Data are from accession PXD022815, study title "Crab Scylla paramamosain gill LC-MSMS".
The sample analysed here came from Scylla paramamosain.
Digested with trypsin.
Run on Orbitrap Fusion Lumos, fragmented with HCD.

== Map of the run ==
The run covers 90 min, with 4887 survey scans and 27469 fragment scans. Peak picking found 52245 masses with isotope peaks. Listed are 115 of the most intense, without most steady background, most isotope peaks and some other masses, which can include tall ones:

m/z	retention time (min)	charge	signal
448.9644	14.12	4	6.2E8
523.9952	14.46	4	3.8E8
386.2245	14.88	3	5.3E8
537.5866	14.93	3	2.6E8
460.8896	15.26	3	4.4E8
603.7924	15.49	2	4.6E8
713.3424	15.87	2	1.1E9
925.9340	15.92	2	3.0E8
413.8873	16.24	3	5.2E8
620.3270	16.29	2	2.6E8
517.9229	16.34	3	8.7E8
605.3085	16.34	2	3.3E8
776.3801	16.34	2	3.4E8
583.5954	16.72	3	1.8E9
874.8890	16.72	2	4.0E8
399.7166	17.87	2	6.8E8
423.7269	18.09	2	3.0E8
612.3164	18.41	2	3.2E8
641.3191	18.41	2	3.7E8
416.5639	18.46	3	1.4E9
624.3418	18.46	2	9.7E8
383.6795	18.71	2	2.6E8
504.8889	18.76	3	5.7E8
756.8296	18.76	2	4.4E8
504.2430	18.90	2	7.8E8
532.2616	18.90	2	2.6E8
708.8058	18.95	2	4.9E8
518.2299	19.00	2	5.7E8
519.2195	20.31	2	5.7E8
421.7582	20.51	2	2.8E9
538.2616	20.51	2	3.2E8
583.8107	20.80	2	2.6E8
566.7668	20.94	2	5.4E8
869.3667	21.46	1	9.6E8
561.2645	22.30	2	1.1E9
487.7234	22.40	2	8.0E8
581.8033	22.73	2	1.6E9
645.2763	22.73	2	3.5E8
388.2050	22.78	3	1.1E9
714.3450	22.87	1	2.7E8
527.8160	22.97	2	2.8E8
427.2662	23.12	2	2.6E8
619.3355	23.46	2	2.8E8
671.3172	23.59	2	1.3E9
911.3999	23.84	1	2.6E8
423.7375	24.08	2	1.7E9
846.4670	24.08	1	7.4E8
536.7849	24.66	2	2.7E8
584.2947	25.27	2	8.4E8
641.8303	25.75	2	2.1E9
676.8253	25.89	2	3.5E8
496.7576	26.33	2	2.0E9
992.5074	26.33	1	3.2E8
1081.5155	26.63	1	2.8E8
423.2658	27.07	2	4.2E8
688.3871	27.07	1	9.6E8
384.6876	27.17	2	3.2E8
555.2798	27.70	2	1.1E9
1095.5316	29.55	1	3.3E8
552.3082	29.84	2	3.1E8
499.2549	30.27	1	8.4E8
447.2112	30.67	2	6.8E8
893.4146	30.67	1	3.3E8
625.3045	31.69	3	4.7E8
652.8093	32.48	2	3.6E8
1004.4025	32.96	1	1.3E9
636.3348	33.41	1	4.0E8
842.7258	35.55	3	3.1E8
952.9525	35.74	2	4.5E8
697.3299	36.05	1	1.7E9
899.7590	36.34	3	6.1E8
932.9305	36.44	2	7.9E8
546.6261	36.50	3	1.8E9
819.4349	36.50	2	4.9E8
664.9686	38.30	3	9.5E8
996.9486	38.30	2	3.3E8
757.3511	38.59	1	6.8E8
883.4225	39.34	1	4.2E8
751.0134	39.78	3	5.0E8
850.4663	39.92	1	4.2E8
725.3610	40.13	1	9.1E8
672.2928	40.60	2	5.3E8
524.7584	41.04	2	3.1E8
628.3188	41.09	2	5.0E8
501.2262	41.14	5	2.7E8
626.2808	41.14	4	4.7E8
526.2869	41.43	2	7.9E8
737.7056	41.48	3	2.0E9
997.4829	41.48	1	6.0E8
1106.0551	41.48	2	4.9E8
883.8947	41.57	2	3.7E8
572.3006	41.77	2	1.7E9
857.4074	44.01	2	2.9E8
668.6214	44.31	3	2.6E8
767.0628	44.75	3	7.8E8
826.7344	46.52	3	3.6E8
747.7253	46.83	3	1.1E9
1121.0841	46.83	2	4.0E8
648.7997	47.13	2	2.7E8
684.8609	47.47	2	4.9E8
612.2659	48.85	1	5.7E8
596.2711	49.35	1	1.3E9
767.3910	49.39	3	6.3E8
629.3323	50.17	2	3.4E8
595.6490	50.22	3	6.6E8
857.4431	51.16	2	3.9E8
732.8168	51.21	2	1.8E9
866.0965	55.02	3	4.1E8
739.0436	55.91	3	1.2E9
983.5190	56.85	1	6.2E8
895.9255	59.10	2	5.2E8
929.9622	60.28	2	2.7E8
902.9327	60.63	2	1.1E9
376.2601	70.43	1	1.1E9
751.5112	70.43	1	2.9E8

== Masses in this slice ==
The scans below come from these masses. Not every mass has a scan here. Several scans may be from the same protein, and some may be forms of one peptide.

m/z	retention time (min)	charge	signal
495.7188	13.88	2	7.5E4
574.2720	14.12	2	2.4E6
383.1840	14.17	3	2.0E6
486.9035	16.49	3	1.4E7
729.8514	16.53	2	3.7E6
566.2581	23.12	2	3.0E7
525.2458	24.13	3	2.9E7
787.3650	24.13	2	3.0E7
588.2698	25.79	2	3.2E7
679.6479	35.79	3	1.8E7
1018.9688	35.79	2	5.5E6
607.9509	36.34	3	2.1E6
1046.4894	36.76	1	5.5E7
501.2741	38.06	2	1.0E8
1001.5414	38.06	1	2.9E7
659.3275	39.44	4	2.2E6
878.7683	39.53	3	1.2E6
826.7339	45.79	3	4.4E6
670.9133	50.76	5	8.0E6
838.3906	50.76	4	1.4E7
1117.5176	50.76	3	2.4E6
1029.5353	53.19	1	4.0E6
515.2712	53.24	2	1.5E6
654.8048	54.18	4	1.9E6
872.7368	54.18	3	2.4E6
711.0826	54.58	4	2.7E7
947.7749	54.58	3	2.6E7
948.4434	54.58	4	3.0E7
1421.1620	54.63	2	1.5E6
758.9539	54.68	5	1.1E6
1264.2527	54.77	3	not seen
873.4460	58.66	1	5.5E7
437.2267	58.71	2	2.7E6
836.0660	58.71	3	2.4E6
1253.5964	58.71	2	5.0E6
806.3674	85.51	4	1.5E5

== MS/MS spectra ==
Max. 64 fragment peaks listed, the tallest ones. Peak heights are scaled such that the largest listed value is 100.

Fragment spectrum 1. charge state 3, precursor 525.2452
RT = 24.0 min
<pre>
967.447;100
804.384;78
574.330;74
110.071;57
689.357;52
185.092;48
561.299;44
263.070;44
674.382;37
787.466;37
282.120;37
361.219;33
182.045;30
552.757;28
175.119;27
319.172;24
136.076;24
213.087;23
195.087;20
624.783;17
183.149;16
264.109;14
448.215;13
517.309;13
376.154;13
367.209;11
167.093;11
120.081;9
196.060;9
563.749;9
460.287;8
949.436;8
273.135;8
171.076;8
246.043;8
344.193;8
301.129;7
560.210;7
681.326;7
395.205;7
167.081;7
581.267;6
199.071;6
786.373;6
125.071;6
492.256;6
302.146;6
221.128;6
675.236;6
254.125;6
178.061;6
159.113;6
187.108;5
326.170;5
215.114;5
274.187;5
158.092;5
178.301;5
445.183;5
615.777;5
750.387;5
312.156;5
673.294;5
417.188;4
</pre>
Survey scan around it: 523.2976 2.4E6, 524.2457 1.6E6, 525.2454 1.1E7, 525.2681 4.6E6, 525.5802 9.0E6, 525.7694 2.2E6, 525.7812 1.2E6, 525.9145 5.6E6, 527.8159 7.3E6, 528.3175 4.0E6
Proposed sequence: DPLSGHYDDGGVSVR (confident)
Source protein: Tyrosinase copper-binding domain-containing protein (O3P69_015327, A0AAW0T520)
Assignments: 110.071 is imm H | 136.076 is imm Y | 158.092 is y1-NH3+ | 159.113 is int(VS-CO) | 167.093 is int(GH-CO) | 175.119 is y1+ | 185.092 is a2+ | 187.108 is int(VS) | 195.087 is int(GH) | 213.087 is b2+ | 264.109 is int(SGH-H2O) | 273.135 is int(HY-CO) | 274.187 is y2+ | 282.120 is int(SGH) | 301.129 is int(HY) | 326.170 is b3+ | 344.193 is y3-NH3+ | 361.219 is y3+ | 395.205 is int(LSGH) | 445.183 is int(SGHY) | 460.287 is y4+ | 492.256 is int(PLSGH) | 517.309 is y5+ | 552.757 is y10++ | 574.330 is y6+ | 581.267 is y11++ | 615.777 is y12-H2O++ | 624.783 is y12++ | 681.326 is y13++ | 689.357 is y7+ | 786.373 is y8-H2O+ | 804.384 is y8+ | 949.436 is y9-H2O+ | 967.447 is y9+

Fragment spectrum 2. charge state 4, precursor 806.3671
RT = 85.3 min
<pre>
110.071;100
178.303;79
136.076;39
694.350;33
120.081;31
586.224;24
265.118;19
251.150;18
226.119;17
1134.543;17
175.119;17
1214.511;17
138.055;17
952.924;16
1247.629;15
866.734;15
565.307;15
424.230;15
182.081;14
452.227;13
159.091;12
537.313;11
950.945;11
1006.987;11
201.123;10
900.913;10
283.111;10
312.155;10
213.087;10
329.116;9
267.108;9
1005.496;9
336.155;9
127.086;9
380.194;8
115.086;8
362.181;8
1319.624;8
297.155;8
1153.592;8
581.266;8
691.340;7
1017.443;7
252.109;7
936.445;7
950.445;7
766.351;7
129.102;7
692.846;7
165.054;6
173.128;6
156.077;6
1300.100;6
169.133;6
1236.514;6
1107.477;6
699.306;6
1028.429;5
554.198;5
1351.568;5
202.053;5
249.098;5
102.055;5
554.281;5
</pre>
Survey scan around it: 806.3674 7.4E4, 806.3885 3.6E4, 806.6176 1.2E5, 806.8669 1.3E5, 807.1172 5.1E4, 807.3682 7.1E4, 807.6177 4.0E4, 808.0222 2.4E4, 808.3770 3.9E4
Proposed sequence: LSNHLEPVDELHWDDVIHEGFDPQAM(ox)Y (confident)
Source protein: Tyrosinase copper-binding domain-containing protein (O3P69_015327, A0AAW0T520)
Assignments: 102.055 is imm E | 110.071 is imm H | 120.081 is imm F | 136.076 is imm Y | 159.091 is imm W | 173.128 is a2+ | 182.081 is y1+ | 201.123 is b2+ | 213.087 is int(DP) | 226.119 is int(PQ) | 249.098 is int(HE-H2O) | 251.150 is int(HL) | 252.109 is int(NH) | 265.118 is y2-CH4SO+ | 267.108 is int(HE) | 297.155 is b3-H2O+ | 312.155 is int(PVD) | 329.116 is y2+ | 336.155 is y3-CH4SO+ | 362.181 is int(HLE-H2O) | 380.194 is int(HLE) | 424.230 is a4+ | 452.227 is b4+ | 537.313 is a5+ | 554.198 is int(HWDD) | 554.281 is int(PVDEL) | 565.307 is b5+ | 691.340 is int(PVDELH) | 692.846 is b12++ | 694.350 is b6+ | 866.734 is b22+++ | 900.913 is b15++ | 950.445 is b16++ | 950.945 is b16++ isotope | 1005.496 is b9+ | 1006.987 is b17++ | 1134.543 is b10+ | 1247.629 is b11+

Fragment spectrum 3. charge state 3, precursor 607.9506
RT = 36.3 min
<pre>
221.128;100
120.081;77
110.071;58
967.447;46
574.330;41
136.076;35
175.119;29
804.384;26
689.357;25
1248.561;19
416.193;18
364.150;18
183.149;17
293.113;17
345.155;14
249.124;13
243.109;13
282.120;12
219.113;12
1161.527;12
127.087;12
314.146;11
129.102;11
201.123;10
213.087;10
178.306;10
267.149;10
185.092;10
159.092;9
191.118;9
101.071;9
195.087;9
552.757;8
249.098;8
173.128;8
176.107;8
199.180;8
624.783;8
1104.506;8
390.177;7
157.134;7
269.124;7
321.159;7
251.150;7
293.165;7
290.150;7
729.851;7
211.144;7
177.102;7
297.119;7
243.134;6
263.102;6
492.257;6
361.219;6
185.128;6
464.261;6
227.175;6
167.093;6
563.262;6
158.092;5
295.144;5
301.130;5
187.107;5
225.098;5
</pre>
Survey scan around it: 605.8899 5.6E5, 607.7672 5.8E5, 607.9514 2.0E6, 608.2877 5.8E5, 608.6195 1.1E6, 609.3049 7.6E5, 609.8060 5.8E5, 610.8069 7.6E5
Relative to scan 1, this peptide measures about 248.12 Da heavier. Recurring here: that scan's y1+, y3+, y6+, y7+, y8+, y9+, y10++ and y12++.
Proposed sequence: TFDPLSGHYDDGGVSVR (confident)
Source protein: Tyrosinase copper-binding domain-containing protein (O3P69_015327, A0AAW0T520)
Assignments: 110.071 is imm H | 120.081 is imm F | 136.076 is imm Y | 158.092 is y1-NH3+ | 167.093 is int(GH-CO) | 173.128 is int(LS-CO) | 175.119 is y1+ | 183.149 is int(PL-CO) | 185.092 is int(DP-CO) | 187.107 is int(VS) | 195.087 is int(GH) | 201.123 is int(LS) | 211.144 is int(PL) | 213.087 is int(DP) | 221.128 is a2+ | 249.124 is b2+ | 263.102 is int(FD) | 282.120 is int(SGH) | 301.130 is int(HY) | 361.219 is y3+ | 364.150 is b3+ | 492.257 is int(PLSGH) | 552.757 is y10++ | 574.330 is y6+ | 624.783 is y12++ | 689.357 is y7+ | 729.851 is y14++ | 804.384 is y8+ | 967.447 is y9+ | 1104.506 is y10+ | 1161.527 is y11+ | 1248.561 is y12+

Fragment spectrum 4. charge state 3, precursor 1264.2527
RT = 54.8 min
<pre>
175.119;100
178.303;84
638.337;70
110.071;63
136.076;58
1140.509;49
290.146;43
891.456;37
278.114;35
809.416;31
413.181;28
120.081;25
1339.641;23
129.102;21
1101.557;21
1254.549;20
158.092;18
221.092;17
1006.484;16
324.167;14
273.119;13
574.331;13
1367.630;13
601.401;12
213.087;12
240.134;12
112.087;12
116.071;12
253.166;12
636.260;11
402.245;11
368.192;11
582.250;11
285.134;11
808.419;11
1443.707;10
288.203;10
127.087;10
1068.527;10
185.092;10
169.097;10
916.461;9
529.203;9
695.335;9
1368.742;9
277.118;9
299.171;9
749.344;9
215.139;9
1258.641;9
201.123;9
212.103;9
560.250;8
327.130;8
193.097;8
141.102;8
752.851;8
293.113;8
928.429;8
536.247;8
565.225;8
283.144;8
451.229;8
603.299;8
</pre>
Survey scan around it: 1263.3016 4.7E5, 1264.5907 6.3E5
Proposed sequence: YGGYFPSRPDNIHFEDVDGVADIRDM(ox)LLYEDR (fairly confident)
Source protein: Tyrosinase copper-binding domain-containing protein (O3P69_015327, A0AAW0T520)
Assignments: 110.071 is imm H | 112.087 is imm R-NH3 | 120.081 is imm F | 136.076 is imm Y | 158.092 is y1-NH3+ | 175.119 is y1+ | 185.092 is int(PS) | 193.097 is a2+ | 213.087 is int(PD) | 221.092 is b2+ | 273.119 is y2-NH3+ | 277.118 is int(FE) | 278.114 is b3+ | 285.134 is int(HF) | 290.146 is y2+ | 293.113 is int(YE) | 327.130 is int(PDN) | 529.203 is int(HFED) | 565.225 is y4-NH3+ | 582.250 is y4+ | 695.335 is y5+ | 752.851 is b13++ | 808.419 is y6+ | 891.456 is y7-CH4SO+ | 928.429 is b8+ | 1006.484 is y8-CH4SO+ | 1140.509 is b10+ | 1254.549 is b11+ | 1339.641 is a12+ | 1367.630 is b12+

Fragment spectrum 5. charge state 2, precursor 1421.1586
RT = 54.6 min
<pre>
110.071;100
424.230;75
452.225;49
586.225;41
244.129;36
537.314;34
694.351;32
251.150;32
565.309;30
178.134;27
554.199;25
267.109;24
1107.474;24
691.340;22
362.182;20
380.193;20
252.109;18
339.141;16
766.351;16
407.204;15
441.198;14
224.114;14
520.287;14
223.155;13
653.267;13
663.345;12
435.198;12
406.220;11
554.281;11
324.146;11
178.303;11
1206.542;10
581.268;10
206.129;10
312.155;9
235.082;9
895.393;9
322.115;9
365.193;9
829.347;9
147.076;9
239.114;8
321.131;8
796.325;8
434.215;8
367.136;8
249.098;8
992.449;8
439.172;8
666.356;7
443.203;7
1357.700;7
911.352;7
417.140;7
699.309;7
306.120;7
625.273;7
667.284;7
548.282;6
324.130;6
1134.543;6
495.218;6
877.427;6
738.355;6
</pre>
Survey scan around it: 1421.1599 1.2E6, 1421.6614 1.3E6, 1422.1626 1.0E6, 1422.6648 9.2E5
Relative to scan 2, the neutral mass is about 381.14 Da lighter. Shared peaks include that scan's b4+, b5+, b6+ and b10+.
Proposed sequence: LSNHLEPVDELHWDDVIHEGFDPQ (fairly confident)
Source protein: Tyrosinase copper-binding domain-containing protein (O3P69_015327, A0AAW0T520)
Assignments: 110.071 is imm H | 147.076 is y1+ | 244.129 is y2+ | 306.120 is int(HEG-H2O) | 312.155 is int(PVD) | 321.131 is int(SNH-H2O) | 324.130 is int(HEG) | 339.141 is int(SNH) | 362.182 is int(HLE-H2O) | 365.193 is int(NHL) | 380.193 is int(HLE) | 417.140 is int(WDD) | 424.230 is a4+ | 434.215 is b4-H2O+ | 435.198 is b4-NH3+ | 439.172 is int(HWD) | 441.198 is int(EPVD) | 452.225 is b4+ | 495.218 is int(DELH) | 537.314 is a5+ | 548.282 is b5-NH3+ | 554.199 is int(HWDD) | 554.281 is int(PVDEL) | 565.309 is b5+ | 666.356 is a6+ | 691.340 is int(PVDELH) | 694.351 is b6+ | 829.347 is y7+ | 1134.543 is b10+

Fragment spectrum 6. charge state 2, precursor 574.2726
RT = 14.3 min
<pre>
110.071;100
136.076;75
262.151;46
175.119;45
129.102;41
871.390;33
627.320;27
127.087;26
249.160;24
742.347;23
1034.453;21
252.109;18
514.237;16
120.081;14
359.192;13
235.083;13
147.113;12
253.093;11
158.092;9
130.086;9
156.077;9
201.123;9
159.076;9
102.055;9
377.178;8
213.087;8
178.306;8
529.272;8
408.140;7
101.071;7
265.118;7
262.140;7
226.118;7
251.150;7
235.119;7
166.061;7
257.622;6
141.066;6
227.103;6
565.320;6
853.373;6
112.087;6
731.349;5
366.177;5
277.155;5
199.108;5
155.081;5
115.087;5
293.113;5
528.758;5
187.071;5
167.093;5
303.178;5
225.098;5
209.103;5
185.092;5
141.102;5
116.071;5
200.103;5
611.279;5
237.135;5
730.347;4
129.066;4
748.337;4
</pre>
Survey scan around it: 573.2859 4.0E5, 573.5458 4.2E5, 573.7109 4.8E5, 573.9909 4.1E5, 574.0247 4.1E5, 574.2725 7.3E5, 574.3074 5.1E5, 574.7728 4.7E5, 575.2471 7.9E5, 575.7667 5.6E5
Proposed sequence: IYEDIHDSR (confident)
Source protein: Tyrosinase copper-binding domain-containing protein (O3P69_015327, A0AAW0T520)
Assignments: 102.055 is imm E | 110.071 is imm H | 112.087 is imm R-NH3 | 136.076 is imm Y | 158.092 is y1-NH3+ | 175.119 is y1+ | 225.098 is int(HD-CO) | 249.160 is a2+ | 251.150 is int(IH) | 253.093 is int(HD) | 257.622 is y4++ | 262.151 is y2+ | 265.118 is int(YE-CO) | 277.155 is b2+ | 293.113 is int(YE) | 366.177 is int(DIH) | 377.178 is y3+ | 408.140 is int(YED) | 514.237 is y4+ | 627.320 is y5+ | 742.347 is y6+ | 853.373 is y7-H2O+ | 871.390 is y7+ | 1034.453 is y8+

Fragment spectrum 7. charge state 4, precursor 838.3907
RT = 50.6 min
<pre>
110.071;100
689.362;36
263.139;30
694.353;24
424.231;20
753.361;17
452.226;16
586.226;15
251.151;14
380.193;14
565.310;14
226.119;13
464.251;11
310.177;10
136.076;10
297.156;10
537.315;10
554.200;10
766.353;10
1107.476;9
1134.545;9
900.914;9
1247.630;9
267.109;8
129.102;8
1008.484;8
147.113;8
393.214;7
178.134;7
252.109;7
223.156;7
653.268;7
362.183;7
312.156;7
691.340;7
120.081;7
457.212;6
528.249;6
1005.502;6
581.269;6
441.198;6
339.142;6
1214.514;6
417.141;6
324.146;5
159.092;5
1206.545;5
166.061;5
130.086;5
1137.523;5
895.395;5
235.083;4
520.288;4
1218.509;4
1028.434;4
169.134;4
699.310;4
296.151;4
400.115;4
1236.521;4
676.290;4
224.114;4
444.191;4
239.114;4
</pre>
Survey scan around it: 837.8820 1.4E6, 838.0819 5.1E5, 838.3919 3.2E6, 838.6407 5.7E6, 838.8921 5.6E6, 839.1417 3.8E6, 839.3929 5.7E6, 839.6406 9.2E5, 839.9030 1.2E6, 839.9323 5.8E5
Against scan 2, this peptide measures about 128.09 Da heavier. Recurring here: scan 2's b4+, b5+, b6+, b9+, b10+, b11+ and b15++. Shifted by that mass: scan 2's y1+ to 310.177 (y2+ here), y2+ to 457.212 (y3+ here).
Proposed sequence: LSNHLEPVDELHWDDVIHEGFDPQAM(ox)YK (fairly confident)
Source protein: Tyrosinase copper-binding domain-containing protein (O3P69_015327, A0AAW0T520)
Assignments: 110.071 is imm H | 120.081 is imm F | 129.102 is y1-H2O+ | 130.086 is y1-NH3+ | 136.076 is imm Y | 147.113 is y1+ | 159.092 is imm W | 223.156 is int(HL-CO) | 224.114 is int(NH-CO) | 226.119 is int(PQ) | 239.114 is int(HE-CO) | 251.151 is int(HL) | 252.109 is int(NH) | 267.109 is int(HE) | 296.151 is int(HW-CO) | 297.156 is b3-H2O+ | 310.177 is y2+ | 312.156 is int(PVD) | 324.146 is int(HW) | 339.142 is int(SNH) | 362.183 is int(HLE-H2O) | 380.193 is int(HLE) | 393.214 is y3-CH4SO+ | 417.141 is int(WDD) | 424.231 is a4+ | 441.198 is int(EPVD) | 444.191 is int(PQAM(ox)) | 452.226 is b4+ | 457.212 is y3+ | 464.251 is y4-CH4SO+ | 528.249 is y4+ | 537.315 is a5+ | 554.200 is int(HWDD) | 565.310 is b5+ | 689.362 is y6-CH4SO+ | 691.340 is int(PVDELH) | 694.353 is b6+ | 753.361 is y6+ | 900.914 is b15++ | 1005.502 is b9+ | 1008.484 is y9-CH4SO+ | 1134.545 is b10+ | 1137.523 is y10-CH4SO+ | 1247.630 is b11+

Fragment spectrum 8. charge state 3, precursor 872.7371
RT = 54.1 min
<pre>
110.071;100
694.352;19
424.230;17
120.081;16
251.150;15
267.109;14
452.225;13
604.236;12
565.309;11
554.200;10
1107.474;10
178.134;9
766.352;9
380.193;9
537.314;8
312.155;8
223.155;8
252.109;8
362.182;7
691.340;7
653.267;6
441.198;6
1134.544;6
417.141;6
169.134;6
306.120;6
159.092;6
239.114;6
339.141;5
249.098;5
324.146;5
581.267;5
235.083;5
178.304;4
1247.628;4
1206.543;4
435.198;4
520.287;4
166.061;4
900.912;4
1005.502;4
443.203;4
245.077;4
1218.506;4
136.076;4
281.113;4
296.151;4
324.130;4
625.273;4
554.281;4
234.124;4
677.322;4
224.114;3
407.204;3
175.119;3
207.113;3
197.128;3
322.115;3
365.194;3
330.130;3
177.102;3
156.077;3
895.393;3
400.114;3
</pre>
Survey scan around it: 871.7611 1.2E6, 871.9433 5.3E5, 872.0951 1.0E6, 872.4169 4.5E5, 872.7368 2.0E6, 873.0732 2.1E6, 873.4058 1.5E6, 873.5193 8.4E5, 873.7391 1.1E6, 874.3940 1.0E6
Relative to scan 5, this peptide measures about 225.11 Da lighter. Recurring here: that scan's b4+, b5+, b6+ and b10+. Shifted by that mass: that scan's y7+ to 604.236 (y5+ here).
Proposed sequence: LSNHLEPVDELHWDDVIHEGFD (fairly confident)
Source protein: Tyrosinase copper-binding domain-containing protein (O3P69_015327, A0AAW0T520)
Assignments: 110.071 is imm H | 120.081 is imm F | 159.092 is imm W | 169.134 is int(PV-CO) | 197.128 is int(PV) | 223.155 is int(HL-CO) | 224.114 is int(NH-CO) | 239.114 is int(HE-CO) | 245.077 is int(DE) | 249.098 is int(HE-H2O) | 251.150 is int(HL) | 252.109 is int(NH) | 267.109 is int(HE) | 281.113 is y2+ | 296.151 is int(HW-CO) | 306.120 is int(HEG-H2O) | 312.155 is int(PVD) | 324.130 is int(HEG) | 324.146 is int(HW) | 330.130 is int(DDV) | 339.141 is int(SNH) | 362.182 is int(HLE-H2O) | 365.194 is int(NHL) | 380.193 is int(HLE) | 417.141 is int(WDD) | 424.230 is a4+ | 435.198 is b4-NH3+ | 441.198 is int(EPVD) | 452.225 is b4+ | 537.314 is a5+ | 554.200 is int(HWDD) | 554.281 is int(PVDEL) | 565.309 is b5+ | 604.236 is y5+ | 677.322 is b6-NH3+ | 691.340 is int(PVDELH) | 694.352 is b6+ | 900.912 is b15++ | 1005.502 is b9+ | 1134.544 is b10+ | 1247.628 is b11+

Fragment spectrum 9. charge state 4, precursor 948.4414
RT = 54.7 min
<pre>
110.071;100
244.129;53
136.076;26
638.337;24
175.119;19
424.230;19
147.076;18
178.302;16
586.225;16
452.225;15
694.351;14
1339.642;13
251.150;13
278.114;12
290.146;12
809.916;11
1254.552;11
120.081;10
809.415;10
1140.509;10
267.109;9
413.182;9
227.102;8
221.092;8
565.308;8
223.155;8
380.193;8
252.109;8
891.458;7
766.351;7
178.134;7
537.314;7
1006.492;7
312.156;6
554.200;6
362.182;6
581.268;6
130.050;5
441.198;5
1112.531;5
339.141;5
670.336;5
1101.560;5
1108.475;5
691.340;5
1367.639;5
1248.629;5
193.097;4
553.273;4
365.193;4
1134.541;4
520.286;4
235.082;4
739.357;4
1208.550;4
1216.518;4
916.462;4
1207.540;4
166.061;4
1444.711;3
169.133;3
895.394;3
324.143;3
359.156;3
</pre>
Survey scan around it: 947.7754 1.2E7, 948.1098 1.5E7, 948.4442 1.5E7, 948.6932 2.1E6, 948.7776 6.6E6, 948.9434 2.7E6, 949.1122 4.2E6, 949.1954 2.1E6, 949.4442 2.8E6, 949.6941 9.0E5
The same neutral mass as scan 4, at another charge and at about the same time. The peaks in common include that scan's b2+, b3+, b10+, b11+, b12+, y1+ and y2+.
Proposed sequence: YGGYFPSRPDNIHFEDVDGVADIRDM(ox)LLYEDR (fairly confident)
Source protein: Tyrosinase copper-binding domain-containing protein (O3P69_015327, A0AAW0T520)
Assignments: 110.071 is imm H | 120.081 is imm F | 136.076 is imm Y | 175.119 is y1+ | 193.097 is a2+ | 221.092 is b2+ | 278.114 is b3+ | 290.146 is y2+ | 365.193 is int(NIH) | 553.273 is int(PSRPD) | 638.337 is y10-CH4SO++ | 670.336 is y10++ | 891.458 is y7-CH4SO+ | 1140.509 is b10+ | 1254.552 is b11+ | 1339.642 is a12+ | 1367.639 is b12+

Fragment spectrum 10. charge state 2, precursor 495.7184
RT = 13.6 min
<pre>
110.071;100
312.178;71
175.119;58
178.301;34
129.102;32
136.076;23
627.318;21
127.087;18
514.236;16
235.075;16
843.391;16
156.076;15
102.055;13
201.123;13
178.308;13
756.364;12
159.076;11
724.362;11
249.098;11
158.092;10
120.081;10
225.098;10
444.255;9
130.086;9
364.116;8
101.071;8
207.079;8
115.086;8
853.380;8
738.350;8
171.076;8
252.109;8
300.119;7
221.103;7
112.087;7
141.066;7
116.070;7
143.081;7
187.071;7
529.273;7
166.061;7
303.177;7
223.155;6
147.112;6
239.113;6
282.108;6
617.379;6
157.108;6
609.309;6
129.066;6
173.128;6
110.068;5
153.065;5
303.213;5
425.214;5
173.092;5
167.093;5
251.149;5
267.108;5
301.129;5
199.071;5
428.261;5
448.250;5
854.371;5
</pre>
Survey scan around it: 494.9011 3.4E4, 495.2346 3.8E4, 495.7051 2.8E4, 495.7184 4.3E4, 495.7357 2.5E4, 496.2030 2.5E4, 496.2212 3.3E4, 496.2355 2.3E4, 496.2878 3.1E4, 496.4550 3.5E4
Proposed sequence: M(ox)SELSDHR (confident)
Source protein: Tyrosinase copper-binding domain-containing protein (O3P69_015327, A0AAW0T520)
Assignments: 102.055 is imm E | 110.071 is imm H | 112.087 is imm R-NH3 | 157.108 is y1-H2O+ | 158.092 is y1-NH3+ | 171.076 is b2-CH4SO+ | 173.128 is int(LS-CO) | 175.119 is y1+ | 201.123 is int(LS) | 207.079 is a2+ | 235.075 is b2+ | 300.119 is b3-CH4SO+ | 312.178 is y2+ | 364.116 is b3+ | 514.236 is y4+ | 609.309 is y5-H2O+ | 627.318 is y5+ | 738.350 is y6-H2O+ | 756.364 is y6+ | 843.391 is y7+

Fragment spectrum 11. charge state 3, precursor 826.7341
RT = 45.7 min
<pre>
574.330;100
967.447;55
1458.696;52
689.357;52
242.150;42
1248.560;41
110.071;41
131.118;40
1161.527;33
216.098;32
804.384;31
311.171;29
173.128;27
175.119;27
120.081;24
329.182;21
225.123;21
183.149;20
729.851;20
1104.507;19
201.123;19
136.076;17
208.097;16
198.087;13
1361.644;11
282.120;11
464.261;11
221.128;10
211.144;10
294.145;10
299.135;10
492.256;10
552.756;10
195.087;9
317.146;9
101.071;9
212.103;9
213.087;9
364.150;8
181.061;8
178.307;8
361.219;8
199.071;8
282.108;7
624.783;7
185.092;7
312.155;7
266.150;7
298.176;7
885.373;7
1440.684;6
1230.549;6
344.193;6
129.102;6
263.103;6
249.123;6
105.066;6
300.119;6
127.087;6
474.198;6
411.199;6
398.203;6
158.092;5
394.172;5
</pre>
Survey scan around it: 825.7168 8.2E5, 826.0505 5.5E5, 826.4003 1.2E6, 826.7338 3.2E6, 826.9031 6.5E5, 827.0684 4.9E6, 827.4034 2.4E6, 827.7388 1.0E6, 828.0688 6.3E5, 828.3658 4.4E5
Compared with scan 3, the neutral mass is about 656.35 Da heavier. Recurring here: that scan's y8+, y9+, y10+, y10++, y11+, y12+, y12++ and y14++.
Proposed sequence: LQSLSQTFDPLSGHYDDGGVSVR (confident)
Source protein: Tyrosinase copper-binding domain-containing protein (O3P69_015327, A0AAW0T520)
Assignments: 101.071 is imm Q | 110.071 is imm H | 120.081 is imm F | 136.076 is imm Y | 158.092 is y1-NH3+ | 173.128 is int(SL-CO) | 175.119 is y1+ | 183.149 is int(PL-CO) | 185.092 is int(DP-CO) | 195.087 is int(GH) | 198.087 is int(QS-H2O) | 201.123 is int(SL) | 211.144 is int(PL) | 213.087 is int(DP) | 216.098 is int(QS) | 221.128 is int(TF-CO) | 225.123 is b2-NH3+ | 242.150 is b2+ | 249.123 is int(TF) | 263.103 is int(FD) | 282.120 is int(SGH) | 298.176 is int(PLS) | 299.135 is int(SQT-H2O) | 311.171 is b3-H2O+ | 312.155 is b3-NH3+ | 317.146 is int(SQT) | 329.182 is b3+ | 344.193 is y3-NH3+ | 361.219 is y3+ | 364.150 is int(TFD) | 492.256 is int(PLSGH) | 552.756 is y10++ | 574.330 is y6+ | 624.783 is y12++ | 689.357 is y7+ | 729.851 is y14++ | 804.384 is y8+ | 967.447 is y9+ | 1104.507 is y10+ | 1161.527 is y11+ | 1230.549 is y12-H2O+ | 1248.560 is y12+ | 1361.644 is y13+ | 1440.684 is y14-H2O+ | 1458.696 is y14+

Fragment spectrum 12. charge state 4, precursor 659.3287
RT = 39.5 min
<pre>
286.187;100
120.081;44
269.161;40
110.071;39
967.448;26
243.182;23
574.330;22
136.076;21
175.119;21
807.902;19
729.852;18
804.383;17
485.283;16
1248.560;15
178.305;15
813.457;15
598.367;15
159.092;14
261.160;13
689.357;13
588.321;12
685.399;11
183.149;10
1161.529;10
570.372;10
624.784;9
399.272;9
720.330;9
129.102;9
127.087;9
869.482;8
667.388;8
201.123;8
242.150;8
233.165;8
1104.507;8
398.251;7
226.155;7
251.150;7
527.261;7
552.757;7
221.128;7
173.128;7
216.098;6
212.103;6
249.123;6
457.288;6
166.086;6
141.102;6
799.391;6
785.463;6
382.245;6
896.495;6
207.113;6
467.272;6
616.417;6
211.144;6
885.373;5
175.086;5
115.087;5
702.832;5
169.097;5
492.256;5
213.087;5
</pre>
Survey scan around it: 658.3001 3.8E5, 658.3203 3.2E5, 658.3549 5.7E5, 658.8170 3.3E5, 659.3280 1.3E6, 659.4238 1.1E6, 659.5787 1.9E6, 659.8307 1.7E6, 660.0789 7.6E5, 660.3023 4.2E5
Compared with scan 11, this peptide measures about 156.11 Da heavier. The peaks in common include that scan's y8+, y9+, y10+, y10++, y11+, y12+, y12++ and y14++. Shifted by that mass: that scan's b2+ to 398.251 (b3+ here), b3+ to 485.283 (b4+ here).
Proposed sequence: RLQSLSQTFDPLSGHYDDGGVSVR (confident)
Source protein: Tyrosinase copper-binding domain-containing protein (O3P69_015327, A0AAW0T520)
Assignments: 110.071 is imm H | 120.081 is imm F | 127.087 is b2-NH3++ | 136.076 is imm Y | 173.128 is int(SL-CO) | 175.119 is y1+ | 183.149 is int(PL-CO) | 201.123 is int(SL) | 211.144 is int(PL) | 213.087 is int(DP) | 216.098 is int(QS) | 221.128 is int(TF-CO) | 242.150 is int(LQ) | 249.123 is int(TF) | 398.251 is b3+ | 457.288 is a4+ | 467.272 is b4-H2O+ | 485.283 is b4+ | 492.256 is int(PLSGH) | 552.757 is y10++ | 570.372 is a5+ | 574.330 is y6+ | 598.367 is b5+ | 624.784 is y12++ | 667.388 is b6-H2O+ | 685.399 is b6+ | 689.357 is y7+ | 729.852 is y14++ | 785.463 is a7+ | 804.383 is y8+ | 813.457 is b7+ | 896.495 is b8-H2O+ | 967.448 is y9+ | 1104.507 is y10+ | 1161.529 is y11+ | 1248.560 is y12+

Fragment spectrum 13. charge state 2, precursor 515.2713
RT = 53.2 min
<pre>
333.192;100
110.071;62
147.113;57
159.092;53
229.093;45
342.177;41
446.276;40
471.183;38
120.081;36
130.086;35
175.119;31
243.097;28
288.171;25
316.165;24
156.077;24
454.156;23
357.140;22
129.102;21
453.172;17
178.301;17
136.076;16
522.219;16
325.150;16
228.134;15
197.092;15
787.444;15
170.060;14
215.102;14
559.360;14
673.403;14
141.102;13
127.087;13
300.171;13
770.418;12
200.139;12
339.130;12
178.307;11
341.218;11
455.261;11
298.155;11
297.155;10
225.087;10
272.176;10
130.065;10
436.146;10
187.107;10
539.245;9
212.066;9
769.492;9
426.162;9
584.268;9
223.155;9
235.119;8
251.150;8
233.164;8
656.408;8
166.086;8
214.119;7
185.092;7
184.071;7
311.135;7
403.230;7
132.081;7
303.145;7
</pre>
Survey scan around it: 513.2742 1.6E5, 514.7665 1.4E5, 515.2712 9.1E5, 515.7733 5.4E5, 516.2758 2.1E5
Proposed sequence: (fo)-DVNNILWK (fairly confident)
Source protein: Tyrosinase copper-binding domain-containing protein (O3P69_015327, A0AAW0T520)
Assignments: 129.102 is y1-H2O+ | 130.086 is y1-NH3+ | 147.113 is y1+ | 159.092 is imm W | 200.139 is int(NI-CO) | 214.119 is int(VN) | 215.102 is a2+ | 225.087 is b2-H2O+ | 228.134 is int(NI) | 229.093 is int(NN) | 243.097 is b2+ | 272.176 is int(LW-CO) | 300.171 is int(LW) | 316.165 is y2-NH3+ | 333.192 is y2+ | 339.130 is b3-H2O+ | 341.218 is int(NIL) | 342.177 is int(NNI) | 357.140 is b3+ | 446.276 is y3+ | 453.172 is b4-H2O+ | 454.156 is b4-NH3+ | 455.261 is int(NNIL) | 471.183 is b4+ | 559.360 is y4+ | 584.268 is b5+ | 673.403 is y5+ | 770.418 is y6-NH3+ | 787.444 is y6+

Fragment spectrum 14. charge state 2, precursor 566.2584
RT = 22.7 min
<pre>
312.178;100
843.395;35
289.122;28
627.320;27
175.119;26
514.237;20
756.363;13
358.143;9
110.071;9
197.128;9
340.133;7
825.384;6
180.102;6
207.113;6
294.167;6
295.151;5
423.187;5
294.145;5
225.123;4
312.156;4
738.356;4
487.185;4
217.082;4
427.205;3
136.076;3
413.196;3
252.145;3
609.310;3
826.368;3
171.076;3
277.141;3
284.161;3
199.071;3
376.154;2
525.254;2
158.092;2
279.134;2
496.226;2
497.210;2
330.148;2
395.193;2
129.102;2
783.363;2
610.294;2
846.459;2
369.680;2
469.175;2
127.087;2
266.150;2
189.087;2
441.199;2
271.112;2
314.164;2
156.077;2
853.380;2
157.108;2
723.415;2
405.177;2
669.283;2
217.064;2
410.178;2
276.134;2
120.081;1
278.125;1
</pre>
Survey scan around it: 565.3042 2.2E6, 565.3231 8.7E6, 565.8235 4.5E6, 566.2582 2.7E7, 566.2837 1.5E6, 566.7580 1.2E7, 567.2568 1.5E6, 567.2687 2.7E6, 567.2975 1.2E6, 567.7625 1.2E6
Compared with scan 10, the neutral mass is about 141.08 Da heavier. Recurring here: scan 10's y1+, y2+, y4+, y5+, y6+ and y7+. Shifted by that mass: scan 10's b2+ to 376.154 (b3+ here).
Proposed sequence: (fo)-LM(ox)SELSDHR (fairly confident)
Source protein: Tyrosinase copper-binding domain-containing protein (O3P69_015327, A0AAW0T520)
Assignments: 110.071 is imm H | 157.108 is y1-H2O+ | 158.092 is y1-NH3+ | 175.119 is y1+ | 189.087 is int(SE-CO) | 199.071 is int(SE-H2O) | 217.082 is int(SE) | 225.123 is b2-CH4SO+ | 271.112 is b2-H2O+ | 289.122 is b2+ | 294.167 is y2-H2O+ | 295.151 is y2-NH3+ | 312.156 is b3-CH4SO+ | 312.178 is y2+ | 314.164 is y5++ | 358.143 is b3-H2O+ | 369.680 is y6-H2O++ | 376.154 is b3+ | 410.178 is y3-NH3+ | 413.196 is y7-H2O++ | 427.205 is y3+ | 441.199 is b4-CH4SO+ | 487.185 is b4-H2O+ | 496.226 is y4-H2O+ | 497.210 is y4-NH3+ | 514.237 is y4+ | 609.310 is y5-H2O+ | 610.294 is y5-NH3+ | 627.320 is y5+ | 738.356 is y6-H2O+ | 756.363 is y6+ | 825.384 is y7-H2O+ | 826.368 is y7-NH3+ | 843.395 is y7+

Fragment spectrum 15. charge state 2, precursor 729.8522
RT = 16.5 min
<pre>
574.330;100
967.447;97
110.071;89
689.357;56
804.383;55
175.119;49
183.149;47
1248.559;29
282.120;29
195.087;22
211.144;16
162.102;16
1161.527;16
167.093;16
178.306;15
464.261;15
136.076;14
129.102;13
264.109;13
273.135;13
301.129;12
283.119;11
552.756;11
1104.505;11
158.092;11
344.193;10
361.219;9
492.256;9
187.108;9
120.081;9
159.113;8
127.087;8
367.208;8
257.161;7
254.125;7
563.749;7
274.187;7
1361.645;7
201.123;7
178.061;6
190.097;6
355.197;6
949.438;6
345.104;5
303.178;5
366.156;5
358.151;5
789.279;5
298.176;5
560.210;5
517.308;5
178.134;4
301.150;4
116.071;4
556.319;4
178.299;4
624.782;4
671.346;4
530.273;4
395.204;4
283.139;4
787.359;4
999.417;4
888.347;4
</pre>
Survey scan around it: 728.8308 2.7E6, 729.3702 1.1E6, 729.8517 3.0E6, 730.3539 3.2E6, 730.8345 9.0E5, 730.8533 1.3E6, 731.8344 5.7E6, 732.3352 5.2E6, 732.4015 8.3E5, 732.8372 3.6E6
Relative to scan 1, the neutral mass is about 115.02 Da lighter. Shared peaks include scan 1's y3+, y5+, y6+, y7+, y8+, y9+, y10++ and y12++. Shifted by that mass: that scan's b3+ to 211.144 (b2+ here).
Proposed sequence: PLSGHYDDGGVSVR (confident)
Source protein: Tyrosinase copper-binding domain-containing protein (O3P69_015327, A0AAW0T520)
Assignments: 110.071 is imm H | 136.076 is imm Y | 158.092 is y1-NH3+ | 159.113 is int(VS-CO) | 167.093 is int(GH-CO) | 175.119 is y1+ | 183.149 is a2+ | 187.108 is int(VS) | 195.087 is int(GH) | 201.123 is int(LS) | 211.144 is b2+ | 257.161 is y2-NH3+ | 264.109 is int(SGH-H2O) | 273.135 is int(HY-CO) | 274.187 is y2+ | 282.120 is int(SGH) | 298.176 is b3+ | 301.129 is int(HY) | 301.150 is int(GGVS) | 344.193 is y3-NH3+ | 345.104 is int(DDGG) | 355.197 is b4+ | 358.151 is int(GHY) | 361.219 is y3+ | 395.204 is int(LSGH) | 464.261 is a5+ | 492.256 is b5+ | 517.308 is y5+ | 552.756 is y10++ | 556.319 is y6-H2O+ | 574.330 is y6+ | 624.782 is y12++ | 671.346 is y7-H2O+ | 689.357 is y7+ | 787.359 is y8-NH3+ | 804.383 is y8+ | 949.438 is y9-H2O+ | 967.447 is y9+ | 999.417 is b10+ | 1104.505 is y10+ | 1161.527 is y11+ | 1248.559 is y12+ | 1361.645 is y13+

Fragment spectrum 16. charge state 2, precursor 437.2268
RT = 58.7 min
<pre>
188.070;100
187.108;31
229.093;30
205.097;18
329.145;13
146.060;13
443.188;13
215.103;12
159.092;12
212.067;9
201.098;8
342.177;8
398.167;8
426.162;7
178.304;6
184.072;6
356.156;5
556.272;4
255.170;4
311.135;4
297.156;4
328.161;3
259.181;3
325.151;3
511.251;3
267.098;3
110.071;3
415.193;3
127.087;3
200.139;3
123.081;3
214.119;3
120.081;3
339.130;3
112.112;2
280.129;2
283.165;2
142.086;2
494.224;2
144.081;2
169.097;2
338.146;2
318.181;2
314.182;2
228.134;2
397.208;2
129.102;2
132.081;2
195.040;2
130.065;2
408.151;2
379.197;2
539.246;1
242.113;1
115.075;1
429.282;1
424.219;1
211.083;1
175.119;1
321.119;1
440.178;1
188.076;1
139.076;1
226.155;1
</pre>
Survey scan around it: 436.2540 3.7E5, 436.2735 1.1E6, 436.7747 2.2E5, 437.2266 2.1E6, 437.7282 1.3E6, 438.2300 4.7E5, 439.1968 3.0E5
Proposed sequence: DVNNILW (fairly confident)
Source protein: Tyrosinase copper-binding domain-containing protein (O3P69_015327, A0AAW0T520)
Assignments: 159.092 is imm W | 187.108 is a2+ | 205.097 is y1+ | 215.103 is b2+ | 311.135 is b3-H2O+ | 318.181 is y2+ | 328.161 is int(VNN) | 329.145 is b3+ | 342.177 is int(NNI) | 415.193 is a4+ | 426.162 is b4-NH3+ | 443.188 is b4+ | 539.246 is b5-NH3+ | 556.272 is b5+

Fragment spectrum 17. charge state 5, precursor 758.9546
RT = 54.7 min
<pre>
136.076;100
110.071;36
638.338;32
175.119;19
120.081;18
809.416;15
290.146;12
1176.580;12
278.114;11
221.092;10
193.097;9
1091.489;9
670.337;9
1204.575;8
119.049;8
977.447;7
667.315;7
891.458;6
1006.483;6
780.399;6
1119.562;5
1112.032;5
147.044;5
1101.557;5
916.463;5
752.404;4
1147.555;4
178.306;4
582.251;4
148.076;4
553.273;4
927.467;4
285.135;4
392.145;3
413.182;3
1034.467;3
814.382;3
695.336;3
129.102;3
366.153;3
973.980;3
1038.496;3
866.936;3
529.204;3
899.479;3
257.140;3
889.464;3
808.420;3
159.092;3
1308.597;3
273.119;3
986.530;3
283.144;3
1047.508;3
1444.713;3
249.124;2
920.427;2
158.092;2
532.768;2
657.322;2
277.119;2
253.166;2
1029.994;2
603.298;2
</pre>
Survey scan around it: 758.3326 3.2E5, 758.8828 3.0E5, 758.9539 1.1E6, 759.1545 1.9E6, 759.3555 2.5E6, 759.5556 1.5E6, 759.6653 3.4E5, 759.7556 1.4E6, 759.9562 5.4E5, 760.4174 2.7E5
Same neutral mass as scan 9, at another charge and at about the same time. Shared peaks include scan 9's b2+, b3+, y1+, y2+ and y10++.
Proposed sequence: YGGYFPSRPDNIHFEDVDGVADIRDM(ox)LLYEDR (fairly confident)
Source protein: Tyrosinase copper-binding domain-containing protein (O3P69_015327, A0AAW0T520)
Assignments: 110.071 is imm H | 120.081 is imm F | 136.076 is imm Y | 158.092 is y1-NH3+ | 175.119 is y1+ | 193.097 is a2+ | 221.092 is b2+ | 249.124 is int(FE-CO) | 257.140 is int(HF-CO) | 273.119 is y2-NH3+ | 277.119 is int(FE) | 278.114 is b3+ | 285.135 is int(HF) | 290.146 is y2+ | 392.145 is int(FED) | 529.204 is int(HFED) | 553.273 is int(PSRPD) | 582.251 is y4+ | 638.338 is y10-CH4SO++ | 667.315 is int(PSRPDN) | 670.337 is y10++ | 695.336 is y5+ | 808.420 is y6+ | 891.458 is y7-CH4SO+ | 1006.483 is y8-CH4SO+

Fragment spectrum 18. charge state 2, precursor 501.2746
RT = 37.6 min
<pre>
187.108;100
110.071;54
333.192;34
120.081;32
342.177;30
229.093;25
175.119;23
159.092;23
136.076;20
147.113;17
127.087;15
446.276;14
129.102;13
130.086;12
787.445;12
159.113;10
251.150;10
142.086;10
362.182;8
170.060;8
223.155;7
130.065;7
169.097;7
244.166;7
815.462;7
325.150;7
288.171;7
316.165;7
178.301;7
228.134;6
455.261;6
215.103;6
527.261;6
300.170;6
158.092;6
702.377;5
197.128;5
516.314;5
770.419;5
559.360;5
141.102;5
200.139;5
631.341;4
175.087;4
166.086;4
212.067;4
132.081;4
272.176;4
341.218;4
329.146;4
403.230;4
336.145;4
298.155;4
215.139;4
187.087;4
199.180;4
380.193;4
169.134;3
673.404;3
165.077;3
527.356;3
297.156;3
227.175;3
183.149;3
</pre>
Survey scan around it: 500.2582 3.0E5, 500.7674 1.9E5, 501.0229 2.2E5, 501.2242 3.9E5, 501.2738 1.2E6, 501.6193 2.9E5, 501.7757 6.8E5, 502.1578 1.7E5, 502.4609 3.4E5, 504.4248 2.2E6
Against scan 13, this peptide measures about 27.99 Da lighter. Recurring here: that scan's y1+, y2+, y3+, y4+, y5+ and y6+. Moved by the same mass: scan 13's b2+ to 215.103, b3+ to 329.146.
Proposed sequence: DVNNILWK (confident)
Source protein: Tyrosinase copper-binding domain-containing protein (O3P69_015327, A0AAW0T520)
Assignments: 129.102 is y1-H2O+ | 130.086 is y1-NH3+ | 147.113 is y1+ | 159.092 is imm W | 187.108 is a2+ | 215.103 is b2+ | 316.165 is y2-NH3+ | 329.146 is b3+ | 333.192 is y2+ | 341.218 is int(NIL) | 342.177 is int(NNI) | 446.276 is y3+ | 455.261 is int(NNIL) | 559.360 is y4+ | 673.404 is y5+ | 770.419 is y6-NH3+ | 787.445 is y6+

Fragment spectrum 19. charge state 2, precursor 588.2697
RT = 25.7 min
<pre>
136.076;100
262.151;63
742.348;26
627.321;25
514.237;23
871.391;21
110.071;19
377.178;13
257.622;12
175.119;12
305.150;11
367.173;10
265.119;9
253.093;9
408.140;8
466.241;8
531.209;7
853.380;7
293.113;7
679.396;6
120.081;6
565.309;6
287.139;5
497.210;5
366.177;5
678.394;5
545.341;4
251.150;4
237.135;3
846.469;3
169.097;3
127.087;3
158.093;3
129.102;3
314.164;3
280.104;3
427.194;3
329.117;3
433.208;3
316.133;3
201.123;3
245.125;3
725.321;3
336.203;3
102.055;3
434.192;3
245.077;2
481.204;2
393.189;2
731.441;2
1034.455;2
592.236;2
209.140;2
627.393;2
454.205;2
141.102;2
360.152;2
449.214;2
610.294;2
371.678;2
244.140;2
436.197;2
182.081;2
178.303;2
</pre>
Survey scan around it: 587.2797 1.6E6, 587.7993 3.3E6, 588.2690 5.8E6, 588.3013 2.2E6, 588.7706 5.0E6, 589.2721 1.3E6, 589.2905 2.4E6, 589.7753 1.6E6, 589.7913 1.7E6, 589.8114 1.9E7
Relative to scan 6, this peptide measures about 27.99 Da heavier. The peaks in common include scan 6's y2+, y3+, y4+, y4++, y5+, y6+, y7+ and y8+. Shifted by that mass: that scan's b2+ to 305.150.
Proposed sequence: (fo)-IYEDIHDSR (fairly confident)
Source protein: Tyrosinase copper-binding domain-containing protein (O3P69_015327, A0AAW0T520)
Assignments: 102.055 is imm E | 110.071 is imm H | 136.076 is imm Y | 158.093 is y1-NH3+ | 175.119 is y1+ | 244.140 is y2-H2O+ | 245.077 is int(ED) | 245.125 is y2-NH3+ | 251.150 is int(IH) | 253.093 is int(HD) | 257.622 is y4++ | 262.151 is y2+ | 265.119 is int(YE-CO) | 287.139 is b2-H2O+ | 293.113 is int(YE) | 305.150 is b2+ | 314.164 is y5++ | 360.152 is y3-NH3+ | 366.177 is int(DIH) | 371.678 is y6++ | 377.178 is y3+ | 408.140 is int(YED) | 427.194 is y7-H2O++ | 434.192 is b3+ | 436.197 is y7++ | 481.204 is int(DIHD) | 497.210 is y4-NH3+ | 514.237 is y4+ | 531.209 is b4-H2O+ | 610.294 is y5-NH3+ | 627.321 is y5+ | 725.321 is y6-NH3+ | 742.348 is y6+ | 853.380 is y7-H2O+ | 871.391 is y7+ | 1034.455 is y8+

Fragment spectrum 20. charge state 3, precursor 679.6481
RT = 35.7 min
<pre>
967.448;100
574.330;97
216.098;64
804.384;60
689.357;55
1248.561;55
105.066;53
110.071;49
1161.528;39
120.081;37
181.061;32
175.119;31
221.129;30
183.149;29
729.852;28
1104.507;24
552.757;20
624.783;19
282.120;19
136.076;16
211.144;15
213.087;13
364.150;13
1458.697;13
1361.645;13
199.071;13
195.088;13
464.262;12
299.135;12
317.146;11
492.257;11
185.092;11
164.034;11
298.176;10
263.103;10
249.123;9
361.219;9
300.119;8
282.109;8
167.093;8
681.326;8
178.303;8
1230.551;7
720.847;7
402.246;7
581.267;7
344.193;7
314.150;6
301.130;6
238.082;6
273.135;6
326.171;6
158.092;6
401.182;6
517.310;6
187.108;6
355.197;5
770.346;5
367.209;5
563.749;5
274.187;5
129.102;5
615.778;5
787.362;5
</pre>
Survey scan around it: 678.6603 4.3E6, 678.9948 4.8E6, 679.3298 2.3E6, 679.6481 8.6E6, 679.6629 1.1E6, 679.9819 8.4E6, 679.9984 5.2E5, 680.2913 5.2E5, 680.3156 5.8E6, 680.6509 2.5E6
Relative to scan 3, this peptide measures about 215.09 Da heavier. Recurring here: scan 3's y8+, y9+, y10+, y10++, y11+, y12+, y12++ and y14++.
Proposed sequence: SQTFDPLSGHYDDGGVSVR (confident)
Source protein: Tyrosinase copper-binding domain-containing protein (O3P69_015327, A0AAW0T520)
Assignments: 110.071 is imm H | 120.081 is imm F | 136.076 is imm Y | 158.092 is y1-NH3+ | 167.093 is int(GH-CO) | 175.119 is y1+ | 183.149 is int(PL-CO) | 185.092 is int(DP-CO) | 187.108 is int(VS) | 195.088 is int(GH) | 199.071 is b2-NH3+ | 211.144 is int(PL) | 213.087 is int(DP) | 216.098 is b2+ | 221.129 is int(TF-CO) | 249.123 is int(TF) | 263.103 is int(FD) | 273.135 is int(HY-CO) | 274.187 is y2+ | 282.120 is int(SGH) | 298.176 is int(PLS) | 299.135 is b3-H2O+ | 300.119 is b3-NH3+ | 301.130 is int(HY) | 317.146 is b3+ | 326.171 is int(DPL) | 344.193 is y3-NH3+ | 355.197 is int(PLSG) | 361.219 is y3+ | 364.150 is int(TFD) | 492.257 is int(PLSGH) | 517.310 is y5+ | 552.757 is y10++ | 574.330 is y6+ | 581.267 is y11++ | 615.778 is y12-H2O++ | 624.783 is y12++ | 681.326 is y13++ | 689.357 is y7+ | 720.847 is y14-H2O++ | 729.852 is y14++ | 787.362 is y15++ | 804.384 is y8+ | 967.448 is y9+ | 1104.507 is y10+ | 1161.528 is y11+ | 1230.551 is y12-H2O+ | 1248.561 is y12+ | 1361.645 is y13+ | 1458.697 is y14+

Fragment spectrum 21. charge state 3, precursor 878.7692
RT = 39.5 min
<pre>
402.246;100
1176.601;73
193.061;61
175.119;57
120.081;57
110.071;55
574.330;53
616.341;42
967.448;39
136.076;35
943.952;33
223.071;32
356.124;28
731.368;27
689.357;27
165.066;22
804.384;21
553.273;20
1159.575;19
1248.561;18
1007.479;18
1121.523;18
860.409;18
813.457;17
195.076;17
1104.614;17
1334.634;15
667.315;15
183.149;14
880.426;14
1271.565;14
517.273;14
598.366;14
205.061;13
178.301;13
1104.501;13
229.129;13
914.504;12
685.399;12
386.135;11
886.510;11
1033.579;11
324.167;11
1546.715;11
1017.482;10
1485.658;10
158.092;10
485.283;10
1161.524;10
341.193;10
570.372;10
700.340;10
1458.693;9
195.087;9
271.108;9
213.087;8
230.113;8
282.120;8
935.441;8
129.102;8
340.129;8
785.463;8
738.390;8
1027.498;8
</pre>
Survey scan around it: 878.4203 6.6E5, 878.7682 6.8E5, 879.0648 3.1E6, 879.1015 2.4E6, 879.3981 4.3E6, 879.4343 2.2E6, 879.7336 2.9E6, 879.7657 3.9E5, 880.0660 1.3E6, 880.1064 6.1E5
Same neutral mass as scan 12, at another charge and at about the same time. Recurring here: that scan's y1+, y6+, y7+, y8+, y9+, y10+, y11+ and y12+.
Proposed sequence: RLQSLSQTFDPLSGHYDDGGVSVR (confident)
Source protein: Tyrosinase copper-binding domain-containing protein (O3P69_015327, A0AAW0T520)
Assignments: 110.071 is imm H | 120.081 is imm F | 136.076 is imm Y | 158.092 is y1-NH3+ | 175.119 is y1+ | 195.087 is int(GH) | 213.087 is int(DP) | 230.113 is int(QT) | 282.120 is int(SGH) | 485.283 is b4+ | 570.372 is a5+ | 574.330 is y6+ | 598.366 is b5+ | 685.399 is b6+ | 689.357 is y7+ | 785.463 is a7+ | 804.384 is y8+ | 813.457 is b7+ | 886.510 is a8+ | 914.504 is b8+ | 967.448 is y9+ | 1104.501 is y10+ | 1159.575 is b10-NH3+ | 1161.524 is y11+ | 1176.601 is b10+ | 1248.561 is y12+ | 1458.693 is y14+

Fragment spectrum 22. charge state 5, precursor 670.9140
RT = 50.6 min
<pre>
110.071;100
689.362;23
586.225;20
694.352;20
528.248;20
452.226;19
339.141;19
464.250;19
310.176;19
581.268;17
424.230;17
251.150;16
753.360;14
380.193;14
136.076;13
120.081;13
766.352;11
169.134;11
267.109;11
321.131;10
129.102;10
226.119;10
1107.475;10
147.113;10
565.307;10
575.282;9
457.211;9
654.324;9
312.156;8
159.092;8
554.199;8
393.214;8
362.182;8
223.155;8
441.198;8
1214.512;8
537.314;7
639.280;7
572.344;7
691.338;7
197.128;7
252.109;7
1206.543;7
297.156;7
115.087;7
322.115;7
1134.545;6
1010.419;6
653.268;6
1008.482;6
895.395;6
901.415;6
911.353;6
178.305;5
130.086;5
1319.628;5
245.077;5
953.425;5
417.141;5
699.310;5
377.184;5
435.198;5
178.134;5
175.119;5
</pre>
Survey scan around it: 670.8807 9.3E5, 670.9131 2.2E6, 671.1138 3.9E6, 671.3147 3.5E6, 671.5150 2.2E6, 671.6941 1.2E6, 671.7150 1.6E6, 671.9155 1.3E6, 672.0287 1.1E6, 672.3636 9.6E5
Same neutral mass as scan 7, in a different charge state and at about the same time. Shared peaks include that scan's b5+, b6+, b10+, y1+, y2+, y3+, y4+ and y6+.
Proposed sequence: LSNHLEPVDELHWDDVIHEGFDPQAM(ox)YK (fairly confident)
Source protein: Tyrosinase copper-binding domain-containing protein (O3P69_015327, A0AAW0T520)
Assignments: 110.071 is imm H | 120.081 is imm F | 129.102 is y1-H2O+ | 130.086 is y1-NH3+ | 136.076 is imm Y | 147.113 is y1+ | 159.092 is imm W | 169.134 is int(PV-CO) | 197.128 is int(PV) | 223.155 is int(HL-CO) | 226.119 is int(PQ) | 245.077 is int(DE) | 251.150 is int(HL) | 252.109 is int(NH) | 267.109 is int(HE) | 297.156 is b3-H2O+ | 310.176 is y2+ | 312.156 is int(PVD) | 321.131 is int(SNH-H2O) | 339.141 is int(SNH) | 362.182 is int(HLE-H2O) | 377.184 is y6++ | 380.193 is int(HLE) | 393.214 is y3-CH4SO+ | 417.141 is int(WDD) | 424.230 is a4+ | 435.198 is b4-NH3+ | 441.198 is int(EPVD) | 452.226 is b4+ | 457.211 is y3+ | 464.250 is y4-CH4SO+ | 528.248 is y4+ | 537.314 is a5+ | 554.199 is int(HWDD) | 565.307 is b5+ | 639.280 is y5-NH3+ | 689.362 is y6-CH4SO+ | 691.338 is int(PVDELH) | 694.352 is b6+ | 753.360 is y6+ | 1008.482 is y9-CH4SO+ | 1134.545 is b10+

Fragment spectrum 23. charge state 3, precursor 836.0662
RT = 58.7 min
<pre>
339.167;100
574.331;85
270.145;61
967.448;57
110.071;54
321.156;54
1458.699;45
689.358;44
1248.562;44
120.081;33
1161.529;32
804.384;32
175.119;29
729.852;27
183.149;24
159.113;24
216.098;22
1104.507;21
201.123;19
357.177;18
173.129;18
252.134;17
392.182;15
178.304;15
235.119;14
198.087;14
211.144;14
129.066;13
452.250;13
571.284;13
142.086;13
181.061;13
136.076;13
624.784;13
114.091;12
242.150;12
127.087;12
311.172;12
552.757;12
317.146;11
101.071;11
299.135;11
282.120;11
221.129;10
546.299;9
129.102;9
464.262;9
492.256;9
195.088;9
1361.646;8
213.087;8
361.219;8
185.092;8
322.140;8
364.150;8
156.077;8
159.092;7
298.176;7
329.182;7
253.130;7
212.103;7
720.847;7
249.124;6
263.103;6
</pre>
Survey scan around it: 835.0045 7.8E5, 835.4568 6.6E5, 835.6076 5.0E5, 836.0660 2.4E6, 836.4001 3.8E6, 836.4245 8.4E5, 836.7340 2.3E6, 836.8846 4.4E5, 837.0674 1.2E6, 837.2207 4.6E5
Relative to scan 11, the neutral mass is about 28.00 Da heavier. Recurring here: that scan's y10+, y10++, y11+, y12+, y12++, y13+, y14+ and y14++. Shifted by that mass: scan 11's b2+ to 270.145, b3+ to 357.177.
Proposed sequence: (fo)-LQSLSQTFDPLSGHYDDGGVSVR (fairly confident)
Source protein: Tyrosinase copper-binding domain-containing protein (O3P69_015327, A0AAW0T520)
Assignments: 101.071 is imm Q | 110.071 is imm H | 114.091 is a1+ | 120.081 is imm F | 136.076 is imm Y | 142.086 is b1+ | 173.129 is int(SL-CO) | 175.119 is y1+ | 183.149 is int(PL-CO) | 185.092 is int(DP-CO) | 195.088 is int(GH) | 198.087 is int(QS-H2O) | 201.123 is int(SL) | 211.144 is int(PL) | 213.087 is int(DP) | 216.098 is int(QS) | 221.129 is int(TF-CO) | 242.150 is a2+ | 249.124 is int(TF) | 252.134 is b2-H2O+ | 263.103 is int(FD) | 270.145 is b2+ | 282.120 is int(SGH) | 298.176 is int(PLS) | 299.135 is int(SQT-H2O) | 317.146 is int(SQT) | 329.182 is a3+ | 339.167 is b3-H2O+ | 357.177 is b3+ | 361.219 is y3+ | 364.150 is int(TFD) | 452.250 is b4-H2O+ | 492.256 is int(PLSGH) | 552.757 is y10++ | 574.331 is y6+ | 624.784 is y12++ | 689.358 is y7+ | 720.847 is y14-H2O++ | 729.852 is y14++ | 804.384 is y8+ | 967.448 is y9+ | 1104.507 is y10+ | 1161.529 is y11+ | 1248.562 is y12+ | 1361.646 is y13+ | 1458.699 is y14+

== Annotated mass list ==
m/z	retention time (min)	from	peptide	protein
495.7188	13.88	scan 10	M(ox)SELSDHR	Tyrosinase copper-binding domain-containing protein (A0AAW0T520)
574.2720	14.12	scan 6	IYEDIHDSR	Tyrosinase copper-binding domain-containing protein (A0AAW0T520)
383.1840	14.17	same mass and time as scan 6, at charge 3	IYEDIHDSR	Tyrosinase copper-binding domain-containing protein (A0AAW0T520)
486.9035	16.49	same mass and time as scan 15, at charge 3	PLSGHYDDGGVSVR	Tyrosinase copper-binding domain-containing protein (A0AAW0T520)
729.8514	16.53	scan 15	PLSGHYDDGGVSVR	Tyrosinase copper-binding domain-containing protein (A0AAW0T520)
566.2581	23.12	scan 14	(fo)-LM(ox)SELSDHR	Tyrosinase copper-binding domain-containing protein (A0AAW0T520)
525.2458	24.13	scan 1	DPLSGHYDDGGVSVR	Tyrosinase copper-binding domain-containing protein (A0AAW0T520)
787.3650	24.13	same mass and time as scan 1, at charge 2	DPLSGHYDDGGVSVR	Tyrosinase copper-binding domain-containing protein (A0AAW0T520)
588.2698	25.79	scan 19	(fo)-IYEDIHDSR	Tyrosinase copper-binding domain-containing protein (A0AAW0T520)
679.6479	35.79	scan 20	SQTFDPLSGHYDDGGVSVR	Tyrosinase copper-binding domain-containing protein (A0AAW0T520)
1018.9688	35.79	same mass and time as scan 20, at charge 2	SQTFDPLSGHYDDGGVSVR	Tyrosinase copper-binding domain-containing protein (A0AAW0T520)
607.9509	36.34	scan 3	TFDPLSGHYDDGGVSVR	Tyrosinase copper-binding domain-containing protein (A0AAW0T520)
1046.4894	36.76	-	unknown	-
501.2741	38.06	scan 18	DVNNILWK	Tyrosinase copper-binding domain-containing protein (A0AAW0T520)
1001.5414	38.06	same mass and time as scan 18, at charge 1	DVNNILWK	Tyrosinase copper-binding domain-containing protein (A0AAW0T520)
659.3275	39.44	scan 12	RLQSLSQTFDPLSGHYDDGGVSVR	Tyrosinase copper-binding domain-containing protein (A0AAW0T520)
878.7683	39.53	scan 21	RLQSLSQTFDPLSGHYDDGGVSVR	Tyrosinase copper-binding domain-containing protein (A0AAW0T520)
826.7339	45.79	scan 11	LQSLSQTFDPLSGHYDDGGVSVR	Tyrosinase copper-binding domain-containing protein (A0AAW0T520)
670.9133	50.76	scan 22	LSNHLEPVDELHWDDVIHEGFDPQAM(ox)YK	Tyrosinase copper-binding domain-containing protein (A0AAW0T520)
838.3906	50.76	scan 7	LSNHLEPVDELHWDDVIHEGFDPQAM(ox)YK	Tyrosinase copper-binding domain-containing protein (A0AAW0T520)
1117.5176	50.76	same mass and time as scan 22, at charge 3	LSNHLEPVDELHWDDVIHEGFDPQAM(ox)YK	Tyrosinase copper-binding domain-containing protein (A0AAW0T520)
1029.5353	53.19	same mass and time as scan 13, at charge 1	(fo)-DVNNILWK	Tyrosinase copper-binding domain-containing protein (A0AAW0T520)
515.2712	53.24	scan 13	(fo)-DVNNILWK	Tyrosinase copper-binding domain-containing protein (A0AAW0T520)
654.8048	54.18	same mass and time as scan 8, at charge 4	LSNHLEPVDELHWDDVIHEGFD	Tyrosinase copper-binding domain-containing protein (A0AAW0T520)
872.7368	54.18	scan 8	LSNHLEPVDELHWDDVIHEGFD	Tyrosinase copper-binding domain-containing protein (A0AAW0T520)
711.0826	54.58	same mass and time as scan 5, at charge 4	LSNHLEPVDELHWDDVIHEGFDPQ	Tyrosinase copper-binding domain-containing protein (A0AAW0T520)
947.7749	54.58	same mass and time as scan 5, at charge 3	LSNHLEPVDELHWDDVIHEGFDPQ	Tyrosinase copper-binding domain-containing protein (A0AAW0T520)
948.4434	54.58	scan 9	YGGYFPSRPDNIHFEDVDGVADIRDM(ox)LLYEDR	Tyrosinase copper-binding domain-containing protein (A0AAW0T520)
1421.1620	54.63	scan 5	LSNHLEPVDELHWDDVIHEGFDPQ	Tyrosinase copper-binding domain-containing protein (A0AAW0T520)
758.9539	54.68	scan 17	YGGYFPSRPDNIHFEDVDGVADIRDM(ox)LLYEDR	Tyrosinase copper-binding domain-containing protein (A0AAW0T520)
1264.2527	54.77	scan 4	YGGYFPSRPDNIHFEDVDGVADIRDM(ox)LLYEDR	Tyrosinase copper-binding domain-containing protein (A0AAW0T520)
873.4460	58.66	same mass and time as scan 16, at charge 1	DVNNILW	Tyrosinase copper-binding domain-containing protein (A0AAW0T520)
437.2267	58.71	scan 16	DVNNILW	Tyrosinase copper-binding domain-containing protein (A0AAW0T520)
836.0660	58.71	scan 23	(fo)-LQSLSQTFDPLSGHYDDGGVSVR	Tyrosinase copper-binding domain-containing protein (A0AAW0T520)
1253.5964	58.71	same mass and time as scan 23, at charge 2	(fo)-LQSLSQTFDPLSGHYDDGGVSVR	Tyrosinase copper-binding domain-containing protein (A0AAW0T520)
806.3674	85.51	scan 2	LSNHLEPVDELHWDDVIHEGFDPQAM(ox)Y	Tyrosinase copper-binding domain-containing protein (A0AAW0T520)

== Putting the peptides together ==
- Scans 1, 2, 3, 4, 5, 6, 7, 8, 9, 10, 11, 12, 13, 14, 15, 16, 17, 18, 19, 20, 21, 22 and 23: 16 peptides of Tyrosinase copper-binding domain-containing protein (O3P69_015327, A0AAW0T520). These scans cover residues 31-70, 72-80 and 253-312 of its 668 residues.